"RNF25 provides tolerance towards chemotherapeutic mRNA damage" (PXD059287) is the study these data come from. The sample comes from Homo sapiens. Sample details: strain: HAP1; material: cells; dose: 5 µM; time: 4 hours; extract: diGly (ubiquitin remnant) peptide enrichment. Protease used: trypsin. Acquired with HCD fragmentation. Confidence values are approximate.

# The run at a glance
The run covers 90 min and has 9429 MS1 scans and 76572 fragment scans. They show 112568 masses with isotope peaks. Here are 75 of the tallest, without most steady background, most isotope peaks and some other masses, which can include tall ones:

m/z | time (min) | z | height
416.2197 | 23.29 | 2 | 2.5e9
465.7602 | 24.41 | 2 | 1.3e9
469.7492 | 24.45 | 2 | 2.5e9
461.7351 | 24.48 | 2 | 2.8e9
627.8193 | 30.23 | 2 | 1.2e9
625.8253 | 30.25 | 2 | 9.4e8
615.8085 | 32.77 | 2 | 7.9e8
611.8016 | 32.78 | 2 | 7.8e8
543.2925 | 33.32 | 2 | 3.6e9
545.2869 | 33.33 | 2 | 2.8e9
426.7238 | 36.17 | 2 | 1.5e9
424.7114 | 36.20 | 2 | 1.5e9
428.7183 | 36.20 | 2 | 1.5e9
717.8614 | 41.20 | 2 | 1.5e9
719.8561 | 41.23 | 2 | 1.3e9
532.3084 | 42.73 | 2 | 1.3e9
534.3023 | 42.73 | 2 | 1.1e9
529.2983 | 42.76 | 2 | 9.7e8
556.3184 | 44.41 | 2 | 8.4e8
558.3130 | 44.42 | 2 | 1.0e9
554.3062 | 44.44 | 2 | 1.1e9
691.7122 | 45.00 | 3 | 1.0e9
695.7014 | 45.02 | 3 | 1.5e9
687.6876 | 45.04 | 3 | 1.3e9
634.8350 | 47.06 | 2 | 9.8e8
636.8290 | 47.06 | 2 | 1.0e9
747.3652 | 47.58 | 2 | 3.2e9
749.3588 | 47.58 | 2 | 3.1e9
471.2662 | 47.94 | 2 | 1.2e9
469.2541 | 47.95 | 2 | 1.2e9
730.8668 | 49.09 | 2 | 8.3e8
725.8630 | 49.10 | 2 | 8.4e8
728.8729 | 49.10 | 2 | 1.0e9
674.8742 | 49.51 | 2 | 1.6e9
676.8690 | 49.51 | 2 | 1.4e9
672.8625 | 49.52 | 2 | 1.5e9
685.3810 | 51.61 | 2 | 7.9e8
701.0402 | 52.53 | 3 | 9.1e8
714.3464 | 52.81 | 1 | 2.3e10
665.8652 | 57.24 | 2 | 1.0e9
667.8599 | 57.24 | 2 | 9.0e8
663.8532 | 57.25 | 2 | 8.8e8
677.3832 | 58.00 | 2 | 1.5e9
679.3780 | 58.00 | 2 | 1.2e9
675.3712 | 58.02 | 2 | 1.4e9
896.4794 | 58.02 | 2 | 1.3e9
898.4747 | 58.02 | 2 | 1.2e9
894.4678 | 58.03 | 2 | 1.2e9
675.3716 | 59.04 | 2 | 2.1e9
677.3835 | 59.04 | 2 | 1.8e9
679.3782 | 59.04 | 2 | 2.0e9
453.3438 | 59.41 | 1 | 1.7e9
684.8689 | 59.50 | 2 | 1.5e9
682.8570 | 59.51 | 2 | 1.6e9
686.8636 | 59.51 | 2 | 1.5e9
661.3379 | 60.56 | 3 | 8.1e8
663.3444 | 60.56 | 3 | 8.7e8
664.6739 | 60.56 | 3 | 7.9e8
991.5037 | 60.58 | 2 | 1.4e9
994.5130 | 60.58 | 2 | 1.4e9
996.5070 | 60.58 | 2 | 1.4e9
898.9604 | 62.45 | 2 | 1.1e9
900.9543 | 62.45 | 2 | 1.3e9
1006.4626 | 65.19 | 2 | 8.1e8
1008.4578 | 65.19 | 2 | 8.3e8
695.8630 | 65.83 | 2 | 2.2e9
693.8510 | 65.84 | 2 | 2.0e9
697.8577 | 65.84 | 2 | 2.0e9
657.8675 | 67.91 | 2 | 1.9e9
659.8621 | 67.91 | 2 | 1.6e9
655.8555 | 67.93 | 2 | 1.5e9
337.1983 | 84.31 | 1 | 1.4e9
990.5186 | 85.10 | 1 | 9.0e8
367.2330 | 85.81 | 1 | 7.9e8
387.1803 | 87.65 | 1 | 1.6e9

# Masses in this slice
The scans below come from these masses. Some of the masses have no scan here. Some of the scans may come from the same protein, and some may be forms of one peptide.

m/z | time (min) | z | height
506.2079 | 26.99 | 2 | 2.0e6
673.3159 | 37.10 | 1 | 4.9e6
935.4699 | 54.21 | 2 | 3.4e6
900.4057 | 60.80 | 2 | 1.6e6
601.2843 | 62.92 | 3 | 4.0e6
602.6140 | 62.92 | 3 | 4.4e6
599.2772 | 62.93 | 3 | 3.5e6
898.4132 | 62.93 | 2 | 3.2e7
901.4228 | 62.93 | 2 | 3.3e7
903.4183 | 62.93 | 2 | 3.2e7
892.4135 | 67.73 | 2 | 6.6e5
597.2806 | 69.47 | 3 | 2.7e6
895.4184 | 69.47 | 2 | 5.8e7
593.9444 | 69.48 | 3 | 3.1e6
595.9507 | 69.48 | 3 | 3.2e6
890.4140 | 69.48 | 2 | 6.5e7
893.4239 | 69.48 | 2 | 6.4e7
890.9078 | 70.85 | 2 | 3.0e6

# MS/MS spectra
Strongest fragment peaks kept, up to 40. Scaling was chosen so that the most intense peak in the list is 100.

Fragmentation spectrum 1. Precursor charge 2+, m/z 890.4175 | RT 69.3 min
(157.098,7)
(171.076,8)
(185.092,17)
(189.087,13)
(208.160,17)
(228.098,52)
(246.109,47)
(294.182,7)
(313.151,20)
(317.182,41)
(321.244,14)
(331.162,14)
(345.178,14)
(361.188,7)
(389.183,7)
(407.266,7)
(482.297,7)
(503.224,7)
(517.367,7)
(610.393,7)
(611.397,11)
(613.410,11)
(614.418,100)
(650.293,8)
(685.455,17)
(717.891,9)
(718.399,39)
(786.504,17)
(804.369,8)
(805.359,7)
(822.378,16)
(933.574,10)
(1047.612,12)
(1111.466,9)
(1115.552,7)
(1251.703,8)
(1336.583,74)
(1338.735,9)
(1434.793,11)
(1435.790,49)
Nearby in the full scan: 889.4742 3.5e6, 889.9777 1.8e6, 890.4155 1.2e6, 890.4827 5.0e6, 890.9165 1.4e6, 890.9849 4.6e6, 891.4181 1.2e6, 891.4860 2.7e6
Marked peaks: 1111.466 = y7 | 1336.583 = y9 | 331.162 = b3 | 185.092 = b2-H2O | 313.151 = b3-H2O
Match: TTQIPQWC[+125.0477]VEYMR (90%)

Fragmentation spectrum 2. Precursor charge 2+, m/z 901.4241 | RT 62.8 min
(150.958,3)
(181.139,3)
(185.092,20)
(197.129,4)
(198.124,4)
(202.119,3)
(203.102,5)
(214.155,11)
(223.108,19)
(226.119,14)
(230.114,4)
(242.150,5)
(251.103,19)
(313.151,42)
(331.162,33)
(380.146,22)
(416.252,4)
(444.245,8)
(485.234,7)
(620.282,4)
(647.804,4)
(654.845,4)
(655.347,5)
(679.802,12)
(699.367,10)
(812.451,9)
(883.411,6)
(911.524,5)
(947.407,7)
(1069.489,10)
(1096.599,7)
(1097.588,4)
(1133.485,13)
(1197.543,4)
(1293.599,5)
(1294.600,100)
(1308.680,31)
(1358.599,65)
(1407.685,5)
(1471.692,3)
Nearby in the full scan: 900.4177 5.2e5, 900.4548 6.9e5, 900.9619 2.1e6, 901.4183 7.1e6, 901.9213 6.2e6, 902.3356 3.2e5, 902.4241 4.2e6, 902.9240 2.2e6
Against scan 1, this peptide measures about 22.01 Da heavier. Recurring here: scan 1's b3. Shifted by that mass: that scan's y7 to 1133.485, y9 to 1358.599.
Marked peaks: 181.139 = y1 | 620.282 = y4 | 947.407 = y6 | 1133.485 = y7 | 1358.599 = y9 | 679.802 = y9++ | 1471.692 = y10 | 203.102 = b2 | 331.162 = b3 | 444.245 = b4 | 655.347 = y5-CH4SO | 883.411 = y6-CH4SO | 1069.489 = y7-CH4SO | 1197.543 = y8-CH4SO | 1294.600 = y9-CH4SO | 647.804 = y9-CH4SO++ | 1407.685 = y10-CH4SO | 185.092 = b2-H2O | 313.151 = b3-H2O | 1293.599 = b10-H2O | 416.252 = a4 | 198.124 = int PQ-CO | 202.119 = int TQ-CO | 214.155 = int QI-CO | 226.119 = int PQ | 230.114 = int TQ | 242.150 = int QI
Match: TTQIPQWC[+125.0477]VEYM[+15.9949]R[+6.0201] (90%)

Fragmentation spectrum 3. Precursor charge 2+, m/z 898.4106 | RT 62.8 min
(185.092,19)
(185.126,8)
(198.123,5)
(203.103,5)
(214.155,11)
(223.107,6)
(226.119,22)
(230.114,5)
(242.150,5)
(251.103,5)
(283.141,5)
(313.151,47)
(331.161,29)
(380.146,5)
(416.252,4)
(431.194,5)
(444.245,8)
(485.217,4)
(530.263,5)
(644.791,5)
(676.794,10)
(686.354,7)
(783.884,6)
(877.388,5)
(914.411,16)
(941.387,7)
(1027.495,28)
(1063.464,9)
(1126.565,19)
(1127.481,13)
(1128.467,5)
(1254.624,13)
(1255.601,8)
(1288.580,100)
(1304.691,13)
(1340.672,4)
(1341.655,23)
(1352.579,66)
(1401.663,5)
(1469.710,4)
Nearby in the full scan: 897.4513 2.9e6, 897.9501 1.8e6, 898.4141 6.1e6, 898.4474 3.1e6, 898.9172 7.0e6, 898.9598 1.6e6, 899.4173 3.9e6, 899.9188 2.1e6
Against scan 2, this peptide measures about 6.03 Da lighter. Shared peaks include that scan's b2, b3 and b4. Moved by the same mass, divided by the ion's charge: scan 2's y6 to 941.387, y9 to 1352.579, y9++ to 676.794.
Marked peaks: 485.217 = y3 | 941.387 = y6 | 1352.579 = y9 | 676.794 = y9++ | 203.103 = b2 | 331.161 = b3 | 444.245 = b4 | 877.388 = y6-CH4SO | 1063.464 = y7-CH4SO | 1288.580 = y9-CH4SO | 644.791 = y9-CH4SO++ | 1401.663 = y10-CH4SO | 185.092 = b2-H2O | 313.151 = b3-H2O | 416.252 = a4
Match: TTQIPQWC[+125.0477]VEYM[+15.9949]R (90%)

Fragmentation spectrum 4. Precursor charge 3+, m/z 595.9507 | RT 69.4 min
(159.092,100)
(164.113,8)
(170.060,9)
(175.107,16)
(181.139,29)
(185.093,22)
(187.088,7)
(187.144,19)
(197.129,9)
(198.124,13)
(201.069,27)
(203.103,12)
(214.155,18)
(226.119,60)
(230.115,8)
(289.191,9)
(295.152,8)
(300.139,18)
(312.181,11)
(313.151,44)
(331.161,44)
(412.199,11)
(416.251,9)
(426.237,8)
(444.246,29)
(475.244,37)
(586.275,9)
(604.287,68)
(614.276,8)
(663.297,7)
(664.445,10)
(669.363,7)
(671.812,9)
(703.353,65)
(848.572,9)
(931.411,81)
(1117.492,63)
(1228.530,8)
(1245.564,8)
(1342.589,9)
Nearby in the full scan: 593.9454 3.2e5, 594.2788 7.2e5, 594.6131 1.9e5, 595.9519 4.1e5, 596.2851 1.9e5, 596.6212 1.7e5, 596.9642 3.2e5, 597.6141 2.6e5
Compared with scan 2, the neutral mass is about 16.00 Da lighter. Recurring here: that scan's b2, b3, b4 and y1. Moved by the same mass, divided by the ion's charge: that scan's y4 to 604.287, y6 to 931.411, y7 to 1117.492, y9++ to 671.812.
Marked peaks: 181.139 = y1 | 312.181 = y2 | 475.244 = y3 | 604.287 = y4 | 703.353 = y5 | 931.411 = y6 | 1117.492 = y7 | 671.812 = y9++ | 203.103 = b2 | 331.161 = b3 | 444.246 = b4 | 669.363 = b6 | 164.113 = y1-NH3 | 295.152 = y2-NH3 | 586.275 = y4-H2O | 1228.530 = y8-NH3 | 614.276 = y8-H2O++ | 663.297 = y9-NH3++ | 185.093 = b2-H2O | 313.151 = b3-H2O | 426.237 = b4-H2O | 175.107 = a2 | 416.251 = a4 | 198.124 = int PQ-CO | 226.119 = int PQ | 230.115 = int TQ | 412.199 = int PQW | 159.092 = W immonium
Match: TTQIPQWC[+125.0477]VEYMR[+6.0201] (90%)

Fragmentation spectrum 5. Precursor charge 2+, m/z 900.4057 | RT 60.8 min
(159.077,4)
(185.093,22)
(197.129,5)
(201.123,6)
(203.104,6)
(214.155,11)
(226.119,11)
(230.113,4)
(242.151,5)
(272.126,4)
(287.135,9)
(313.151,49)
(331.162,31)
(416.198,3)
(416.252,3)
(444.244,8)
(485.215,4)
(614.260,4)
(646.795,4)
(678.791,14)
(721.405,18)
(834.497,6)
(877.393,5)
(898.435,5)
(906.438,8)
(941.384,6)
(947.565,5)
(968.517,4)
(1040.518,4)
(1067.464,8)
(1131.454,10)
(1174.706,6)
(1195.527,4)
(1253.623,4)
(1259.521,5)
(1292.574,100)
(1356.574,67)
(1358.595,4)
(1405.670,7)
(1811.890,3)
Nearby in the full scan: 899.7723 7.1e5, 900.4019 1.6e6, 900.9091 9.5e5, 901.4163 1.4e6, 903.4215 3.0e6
Marked peaks: 485.215 = y3 | 614.260 = y4 | 941.384 = y6 | 1131.454 = y7 | 1259.521 = y8 | 1356.574 = y9 | 678.791 = y9++ | 203.104 = b2 | 331.162 = b3 | 444.244 = b4 | 877.393 = y6-CH4SO | 1067.464 = y7-CH4SO | 1195.527 = y8-CH4SO | 1292.574 = y9-CH4SO | 646.795 = y9-CH4SO++ | 185.093 = b2-H2O | 313.151 = b3-H2O | 416.252 = a4 | 214.155 = int QI-CO | 226.119 = int PQ | 230.113 = int TQ | 242.151 = int QI
Match: TTQIPQW[+3.9949]C[+125.0477]VEYM[+15.9949]R (40%)

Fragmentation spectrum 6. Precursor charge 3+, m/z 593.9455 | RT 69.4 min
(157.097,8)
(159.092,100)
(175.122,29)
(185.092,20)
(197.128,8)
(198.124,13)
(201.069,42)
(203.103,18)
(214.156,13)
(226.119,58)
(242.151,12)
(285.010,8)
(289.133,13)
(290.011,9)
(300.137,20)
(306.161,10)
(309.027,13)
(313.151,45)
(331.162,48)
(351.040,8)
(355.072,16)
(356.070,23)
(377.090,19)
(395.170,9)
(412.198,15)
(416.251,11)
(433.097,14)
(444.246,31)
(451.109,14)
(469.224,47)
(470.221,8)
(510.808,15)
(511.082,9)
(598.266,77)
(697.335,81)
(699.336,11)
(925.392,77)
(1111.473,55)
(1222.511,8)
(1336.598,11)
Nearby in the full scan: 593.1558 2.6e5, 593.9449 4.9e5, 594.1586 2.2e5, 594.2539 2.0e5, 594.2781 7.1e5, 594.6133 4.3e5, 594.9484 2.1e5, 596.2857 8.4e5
Relative to scan 4, this peptide measures about 6.02 Da lighter. Recurring here: scan 4's b2, b3 and b4. Moved by the same mass: that scan's y1 to 175.122, y2 to 306.161, y3 to 469.224, y4 to 598.266, y5 to 697.335.
Marked peaks: 175.122 = y1 | 306.161 = y2 | 469.224 = y3 | 598.266 = y4 | 697.335 = y5 | 925.392 = y6 | 1111.473 = y7 | 203.103 = b2 | 331.162 = b3 | 444.246 = b4 | 289.133 = y2-NH3 | 1222.511 = y8-NH3 | 185.092 = b2-H2O | 313.151 = b3-H2O | 416.251 = a4 | 198.124 = int PQ-CO | 214.156 = int QI-CO | 226.119 = int PQ | 242.151 = int QI | 412.198 = int PQW | 159.092 = W immonium
Match: TTQIPQWC[+125.0477]VEYMR (90%)

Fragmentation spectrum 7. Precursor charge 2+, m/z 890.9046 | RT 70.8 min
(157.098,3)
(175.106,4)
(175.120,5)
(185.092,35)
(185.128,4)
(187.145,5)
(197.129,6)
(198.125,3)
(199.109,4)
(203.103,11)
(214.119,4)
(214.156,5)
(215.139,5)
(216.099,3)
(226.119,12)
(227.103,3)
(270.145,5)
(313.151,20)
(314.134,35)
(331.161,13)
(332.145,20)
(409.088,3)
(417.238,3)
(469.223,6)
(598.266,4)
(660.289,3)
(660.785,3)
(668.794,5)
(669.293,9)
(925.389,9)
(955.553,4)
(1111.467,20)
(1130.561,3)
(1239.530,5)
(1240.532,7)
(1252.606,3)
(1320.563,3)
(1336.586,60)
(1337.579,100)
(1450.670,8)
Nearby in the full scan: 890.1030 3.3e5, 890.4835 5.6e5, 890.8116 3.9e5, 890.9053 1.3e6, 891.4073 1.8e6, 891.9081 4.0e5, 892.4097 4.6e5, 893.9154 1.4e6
Against scan 1, this peptide measures about 0.97 Da heavier. Recurring here: that scan's b3 and y7. Shifted by that mass: that scan's y9 to 1337.579.
Marked peaks: 175.120 = y1 | 469.223 = y3 | 598.266 = y4 | 925.389 = y6 | 1111.467 = y7 | 1240.532 = y8 | 1337.579 = y9 | 669.293 = y9++ | 1450.670 = y10 | 203.103 = b2 | 331.161 = b3 | 1320.563 = y9-NH3 | 660.289 = y9-H2O++ | 660.785 = y9-NH3++ | 185.092 = b2-H2O | 313.151 = b3-H2O | 314.134 = b3-NH3 | 175.106 = a2 | 199.109 = int PQ[+0.9840]-CO | 227.103 = int PQ[+0.9840]
Match: TTQIPQ[+0.9840]WC[+125.0477]VEYMR (70%); or TTQ[+0.9840]IPQWC[+125.0477]VEYMR (10%)

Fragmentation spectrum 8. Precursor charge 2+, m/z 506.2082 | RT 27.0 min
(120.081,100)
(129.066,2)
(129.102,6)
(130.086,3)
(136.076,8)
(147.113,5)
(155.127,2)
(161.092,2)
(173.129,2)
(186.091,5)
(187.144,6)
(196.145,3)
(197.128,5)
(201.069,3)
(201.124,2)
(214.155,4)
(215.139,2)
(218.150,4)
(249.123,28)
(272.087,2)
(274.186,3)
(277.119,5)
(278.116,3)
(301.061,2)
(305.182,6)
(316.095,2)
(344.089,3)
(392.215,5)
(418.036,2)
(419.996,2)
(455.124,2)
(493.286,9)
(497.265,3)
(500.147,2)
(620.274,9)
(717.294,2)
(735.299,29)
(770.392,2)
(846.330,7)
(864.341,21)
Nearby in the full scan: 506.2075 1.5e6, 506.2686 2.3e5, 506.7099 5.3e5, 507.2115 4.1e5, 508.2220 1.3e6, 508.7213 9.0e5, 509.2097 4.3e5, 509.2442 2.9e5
Marked peaks: 147.113 = y1 | 218.150 = y2 | 305.182 = y3 | 392.215 = y4 | 620.274 = y5 | 735.299 = y6 | 864.341 = y7 | 277.119 = b2 | 129.102 = y1-H2O | 130.086 = y1-NH3 | 201.124 = y2-NH3 | 717.294 = y6-H2O | 846.330 = y7-H2O | 249.123 = a2 | 316.095 = int C[+125.0477]S | 344.089 = int DC[+125.0477] | 120.081 = F immonium
Match: FEDC[+125.0477]SSAK (90%)

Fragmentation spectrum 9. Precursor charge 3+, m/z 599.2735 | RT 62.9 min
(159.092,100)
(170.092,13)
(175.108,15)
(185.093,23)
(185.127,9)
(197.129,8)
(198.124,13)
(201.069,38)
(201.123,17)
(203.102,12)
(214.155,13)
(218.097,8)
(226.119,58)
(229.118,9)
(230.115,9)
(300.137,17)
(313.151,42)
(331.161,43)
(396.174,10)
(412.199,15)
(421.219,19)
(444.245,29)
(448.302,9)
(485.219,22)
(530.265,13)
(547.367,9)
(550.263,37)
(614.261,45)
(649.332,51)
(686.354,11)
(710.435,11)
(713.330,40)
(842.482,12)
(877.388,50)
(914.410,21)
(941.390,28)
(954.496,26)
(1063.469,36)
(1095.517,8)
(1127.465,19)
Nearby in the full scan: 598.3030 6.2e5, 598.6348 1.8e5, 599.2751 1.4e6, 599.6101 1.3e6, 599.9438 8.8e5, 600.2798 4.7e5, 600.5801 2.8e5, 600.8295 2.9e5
Same neutral mass as scan 3, in a different charge state and at about the same time. Shared peaks include that scan's b2, b3, b4, y3 and y6.
Marked peaks: 485.219 = y3 | 614.261 = y4 | 713.330 = y5 | 941.390 = y6 | 1127.465 = y7 | 203.102 = b2 | 331.161 = b3 | 444.245 = b4 | 421.219 = y3-CH4SO | 550.263 = y4-CH4SO | 649.332 = y5-CH4SO | 877.388 = y6-CH4SO | 1063.469 = y7-CH4SO | 185.093 = b2-H2O | 313.151 = b3-H2O | 175.108 = a2 | 198.124 = int PQ-CO | 201.123 = int VE-CO | 226.119 = int PQ | 229.118 = int VE | 230.115 = int TQ | 412.199 = int PQW | 159.092 = W immonium
Match: TTQIPQWC[+125.0477]VEYM[+15.9949]R (90%)

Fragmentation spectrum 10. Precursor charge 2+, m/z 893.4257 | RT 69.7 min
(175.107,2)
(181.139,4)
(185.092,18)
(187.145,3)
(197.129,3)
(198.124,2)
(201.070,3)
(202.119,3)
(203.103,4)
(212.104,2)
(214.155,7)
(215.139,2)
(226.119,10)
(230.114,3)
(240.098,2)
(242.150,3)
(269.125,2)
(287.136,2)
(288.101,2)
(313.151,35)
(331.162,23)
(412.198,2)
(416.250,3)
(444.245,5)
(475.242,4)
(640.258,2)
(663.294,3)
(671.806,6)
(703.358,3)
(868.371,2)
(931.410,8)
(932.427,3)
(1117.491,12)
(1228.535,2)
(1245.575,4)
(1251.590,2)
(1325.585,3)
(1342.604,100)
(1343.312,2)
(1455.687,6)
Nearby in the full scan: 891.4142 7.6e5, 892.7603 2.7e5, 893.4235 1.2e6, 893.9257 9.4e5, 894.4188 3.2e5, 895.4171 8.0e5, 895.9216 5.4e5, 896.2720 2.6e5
The same neutral mass as scan 4, in a different charge state and at about the same time. Shared peaks include that scan's b3, b4, y1, y3, y5, y6, y7 and y9++.
Marked peaks: 181.139 = y1 | 475.242 = y3 | 703.358 = y5 | 931.410 = y6 | 1117.491 = y7 | 1342.604 = y9 | 671.806 = y9++ | 1455.687 = y10 | 203.103 = b2 | 331.162 = b3 | 444.245 = b4 | 1228.535 = y8-NH3 | 1325.585 = y9-NH3 | 663.294 = y9-NH3++ | 185.092 = b2-H2O | 313.151 = b3-H2O | 175.107 = a2 | 416.250 = a4 | 198.124 = int PQ-CO | 202.119 = int TQ-CO | 212.104 = int TQ-H2O | 214.155 = int QI-CO | 226.119 = int PQ | 230.114 = int TQ | 242.150 = int QI | 412.198 = int PQW | 640.258 = int PQWC[+125.0477] | 868.371 = int PQWC[+125.0477]VE
Match: TTQIPQWC[+125.0477]VEYMR[+6.0201] (90%)

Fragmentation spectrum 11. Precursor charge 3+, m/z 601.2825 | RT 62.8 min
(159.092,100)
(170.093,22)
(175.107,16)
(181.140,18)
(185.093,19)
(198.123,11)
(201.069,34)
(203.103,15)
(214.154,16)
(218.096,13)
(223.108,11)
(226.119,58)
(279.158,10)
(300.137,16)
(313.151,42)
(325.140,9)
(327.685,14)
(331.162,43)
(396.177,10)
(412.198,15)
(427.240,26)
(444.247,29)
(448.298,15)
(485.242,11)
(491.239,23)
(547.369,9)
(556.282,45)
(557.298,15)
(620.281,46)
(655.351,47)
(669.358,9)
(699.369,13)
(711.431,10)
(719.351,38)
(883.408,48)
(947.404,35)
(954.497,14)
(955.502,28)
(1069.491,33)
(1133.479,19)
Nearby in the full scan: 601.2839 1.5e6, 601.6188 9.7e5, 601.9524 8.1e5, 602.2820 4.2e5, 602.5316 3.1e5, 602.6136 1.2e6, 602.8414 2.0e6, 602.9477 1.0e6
The same neutral mass as scan 2, in a different charge state and at about the same time. Recurring here: scan 2's b2, b3, b4, y1, y4, y6 and y7.
Marked peaks: 181.140 = y1 | 491.239 = y3 | 620.281 = y4 | 719.351 = y5 | 947.404 = y6 | 1133.479 = y7 | 203.103 = b2 | 331.162 = b3 | 444.247 = b4 | 669.358 = b6 | 427.240 = y3-CH4SO | 556.282 = y4-CH4SO | 655.351 = y5-CH4SO | 883.408 = y6-CH4SO | 1069.491 = y7-CH4SO | 185.093 = b2-H2O | 313.151 = b3-H2O | 175.107 = a2 | 198.123 = int PQ-CO | 226.119 = int PQ | 412.198 = int PQW | 159.092 = W immonium
Match: TTQIPQWC[+125.0477]VEYM[+15.9949]R[+6.0201] (90%)

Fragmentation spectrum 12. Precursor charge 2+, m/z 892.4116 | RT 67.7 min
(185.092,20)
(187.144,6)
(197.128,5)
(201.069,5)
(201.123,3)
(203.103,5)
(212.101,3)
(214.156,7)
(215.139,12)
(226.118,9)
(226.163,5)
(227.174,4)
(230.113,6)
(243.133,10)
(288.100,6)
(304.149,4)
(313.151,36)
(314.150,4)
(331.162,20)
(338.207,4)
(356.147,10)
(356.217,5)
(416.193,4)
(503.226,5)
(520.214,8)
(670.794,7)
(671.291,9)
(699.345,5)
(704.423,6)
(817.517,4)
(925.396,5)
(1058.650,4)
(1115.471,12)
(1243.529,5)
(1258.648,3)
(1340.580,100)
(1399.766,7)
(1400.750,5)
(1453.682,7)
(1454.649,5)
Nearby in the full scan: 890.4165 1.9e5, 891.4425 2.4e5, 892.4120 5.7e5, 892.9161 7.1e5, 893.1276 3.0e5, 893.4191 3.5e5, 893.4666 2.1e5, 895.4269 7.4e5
Marked peaks: 925.396 = y6 | 1115.471 = y7 | 1243.529 = y8 | 1340.580 = y9 | 670.794 = y9++ | 203.103 = b2 | 331.162 = b3 | 185.092 = b2-H2O | 313.151 = b3-H2O | 226.118 = int PQ | 230.113 = int TQ | 416.193 = int PQW[+3.9949] | 671.291 = y9++ isotope
Match: TTQIPQW[+3.9949]C[+125.0477]VEYMR (40%)

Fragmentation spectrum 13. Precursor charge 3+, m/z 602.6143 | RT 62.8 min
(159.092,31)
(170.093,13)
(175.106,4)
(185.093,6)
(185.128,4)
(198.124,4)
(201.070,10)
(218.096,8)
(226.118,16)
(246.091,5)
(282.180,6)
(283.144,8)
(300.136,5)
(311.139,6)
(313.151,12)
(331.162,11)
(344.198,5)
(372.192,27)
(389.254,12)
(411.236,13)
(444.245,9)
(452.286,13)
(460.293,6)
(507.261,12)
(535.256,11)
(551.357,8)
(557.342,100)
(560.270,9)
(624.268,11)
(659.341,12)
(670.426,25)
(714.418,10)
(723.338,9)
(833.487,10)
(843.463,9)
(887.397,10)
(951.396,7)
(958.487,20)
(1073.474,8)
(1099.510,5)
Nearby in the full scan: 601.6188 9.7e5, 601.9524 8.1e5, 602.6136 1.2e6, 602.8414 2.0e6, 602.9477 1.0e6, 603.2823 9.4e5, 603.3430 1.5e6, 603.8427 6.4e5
Against scan 3, the neutral mass is about 10.01 Da heavier. The peaks in common include that scan's b3 and b4. Shifted by that mass: scan 3's y6 to 951.396.
Marked peaks: 185.128 = y1 | 624.268 = y4 | 723.338 = y5 | 951.396 = y6 | 331.162 = b3 | 444.245 = b4 | 560.270 = y4-CH4SO | 659.341 = y5-CH4SO | 887.397 = y6-CH4SO | 1073.474 = y7-CH4SO | 185.093 = b2-H2O | 313.151 = b3-H2O | 175.106 = a2 | 159.092 = W immonium
Match: TTQIPQWC[+125.0477]VEYM[+15.9949]R[+10.0083] (90%)

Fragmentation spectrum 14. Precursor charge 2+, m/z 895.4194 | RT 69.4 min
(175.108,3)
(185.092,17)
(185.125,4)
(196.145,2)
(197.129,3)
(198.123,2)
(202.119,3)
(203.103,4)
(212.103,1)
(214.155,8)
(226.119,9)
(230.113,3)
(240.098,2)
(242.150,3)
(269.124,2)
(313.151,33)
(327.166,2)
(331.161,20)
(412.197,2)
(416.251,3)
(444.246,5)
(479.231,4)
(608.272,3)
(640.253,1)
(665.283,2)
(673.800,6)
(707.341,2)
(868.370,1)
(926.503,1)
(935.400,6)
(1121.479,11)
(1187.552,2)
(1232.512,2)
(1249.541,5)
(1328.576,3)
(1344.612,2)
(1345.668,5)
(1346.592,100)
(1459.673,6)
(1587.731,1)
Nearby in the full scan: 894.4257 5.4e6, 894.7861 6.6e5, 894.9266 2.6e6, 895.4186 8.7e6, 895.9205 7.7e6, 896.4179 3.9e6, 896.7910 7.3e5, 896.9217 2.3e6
Against scan 1, this peptide measures about 10.00 Da heavier. Shared peaks include scan 1's b3. Moved by the same mass: that scan's y7 to 1121.479, y9 to 1346.592.
Marked peaks: 185.125 = y1 | 479.231 = y3 | 608.272 = y4 | 707.341 = y5 | 935.400 = y6 | 1121.479 = y7 | 1249.541 = y8 | 1346.592 = y9 | 673.800 = y9++ | 1459.673 = y10 | 1587.731 = y11 | 203.103 = b2 | 331.161 = b3 | 444.246 = b4 | 1232.512 = y8-NH3 | 1328.576 = y9-H2O | 665.283 = y9-NH3++ | 185.092 = b2-H2O | 313.151 = b3-H2O | 175.108 = a2 | 416.251 = a4 | 198.123 = int PQ-CO | 202.119 = int TQ-CO | 212.103 = int TQ-H2O | 214.155 = int QI-CO | 226.119 = int PQ | 230.113 = int TQ | 242.150 = int QI | 412.197 = int PQW | 640.253 = int PQWC[+125.0477] | 868.370 = int PQWC[+125.0477]VE
Match: TTQIPQWC[+125.0477]VEYMR[+10.0083] (90%)

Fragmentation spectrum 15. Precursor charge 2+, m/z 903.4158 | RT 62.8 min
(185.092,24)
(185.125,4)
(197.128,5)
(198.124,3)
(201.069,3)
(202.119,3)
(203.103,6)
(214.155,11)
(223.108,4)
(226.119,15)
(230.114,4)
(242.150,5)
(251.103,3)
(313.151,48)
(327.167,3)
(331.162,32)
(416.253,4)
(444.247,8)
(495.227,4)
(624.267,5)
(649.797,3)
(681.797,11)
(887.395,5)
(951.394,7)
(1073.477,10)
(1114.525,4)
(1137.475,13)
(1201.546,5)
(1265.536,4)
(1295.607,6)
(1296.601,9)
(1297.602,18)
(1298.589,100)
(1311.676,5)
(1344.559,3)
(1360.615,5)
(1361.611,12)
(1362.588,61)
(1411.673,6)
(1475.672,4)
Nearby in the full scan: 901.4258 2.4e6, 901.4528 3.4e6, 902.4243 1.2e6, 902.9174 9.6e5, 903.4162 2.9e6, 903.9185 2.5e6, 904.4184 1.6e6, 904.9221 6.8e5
The same neutral mass as scan 13, at another charge and at about the same time. Shared peaks include scan 13's b3, b4, y1, y4 and y6.
Marked peaks: 185.125 = y1 | 495.227 = y3 | 624.267 = y4 | 951.394 = y6 | 1137.475 = y7 | 1265.536 = y8 | 1362.588 = y9 | 681.797 = y9++ | 1475.672 = y10 | 203.103 = b2 | 331.162 = b3 | 444.247 = b4 | 887.395 = y6-CH4SO | 1073.477 = y7-CH4SO | 1298.589 = y9-CH4SO | 649.797 = y9-CH4SO++ | 1411.673 = y10-CH4SO | 185.092 = b2-H2O | 313.151 = b3-H2O | 416.253 = a4 | 198.124 = int PQ-CO | 202.119 = int TQ-CO | 214.155 = int QI-CO | 226.119 = int PQ | 230.114 = int TQ | 242.150 = int QI
Match: TTQIPQWC[+125.0477]VEYM[+15.9949]R[+10.0083] (90%)

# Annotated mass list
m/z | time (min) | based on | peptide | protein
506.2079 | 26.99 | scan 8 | FEDC[+125.0477]SSAK | DHX15
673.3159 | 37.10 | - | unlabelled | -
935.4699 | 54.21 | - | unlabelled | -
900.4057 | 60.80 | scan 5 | TTQIPQW[+3.9949]C[+125.0477]VEYM[+15.9949]R (only a guess) | DHX15, if the peptide is right
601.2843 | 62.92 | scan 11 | TTQIPQWC[+125.0477]VEYM[+15.9949]R[+6.0201] | DHX15
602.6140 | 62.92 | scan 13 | TTQIPQWC[+125.0477]VEYM[+15.9949]R[+10.0083] | DHX15
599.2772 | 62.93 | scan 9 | TTQIPQWC[+125.0477]VEYM[+15.9949]R | DHX15
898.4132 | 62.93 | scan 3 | TTQIPQWC[+125.0477]VEYM[+15.9949]R | DHX15
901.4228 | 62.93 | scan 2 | TTQIPQWC[+125.0477]VEYM[+15.9949]R[+6.0201] | DHX15
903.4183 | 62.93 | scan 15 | TTQIPQWC[+125.0477]VEYM[+15.9949]R[+10.0083] | DHX15
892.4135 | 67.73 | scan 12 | TTQIPQW[+3.9949]C[+125.0477]VEYMR (only a guess) | DHX15, if the peptide is right
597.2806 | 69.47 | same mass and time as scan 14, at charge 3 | TTQIPQWC[+125.0477]VEYMR[+10.0083] | DHX15
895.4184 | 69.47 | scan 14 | TTQIPQWC[+125.0477]VEYMR[+10.0083] | DHX15
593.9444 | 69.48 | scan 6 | TTQIPQWC[+125.0477]VEYMR | DHX15
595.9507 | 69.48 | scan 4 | TTQIPQWC[+125.0477]VEYMR[+6.0201] | DHX15
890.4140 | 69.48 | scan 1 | TTQIPQWC[+125.0477]VEYMR | DHX15
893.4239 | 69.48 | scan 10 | TTQIPQWC[+125.0477]VEYMR[+6.0201] | DHX15
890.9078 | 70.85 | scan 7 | TTQIPQ[+0.9840]WC[+125.0477]VEYMR (uncertain) | DHX15, if the peptide is right

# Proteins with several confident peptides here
- Scans 1, 2, 3, 4, 6, 8, 9, 10, 11, 13, 14 and 15: 2 peptides of ATP-dependent RNA helicase DHX15 (DHX15, O43143). These scans cover residues 167-179 and 223-230 of its 795 residues. Scans 5, 7 and 12 may belong here too.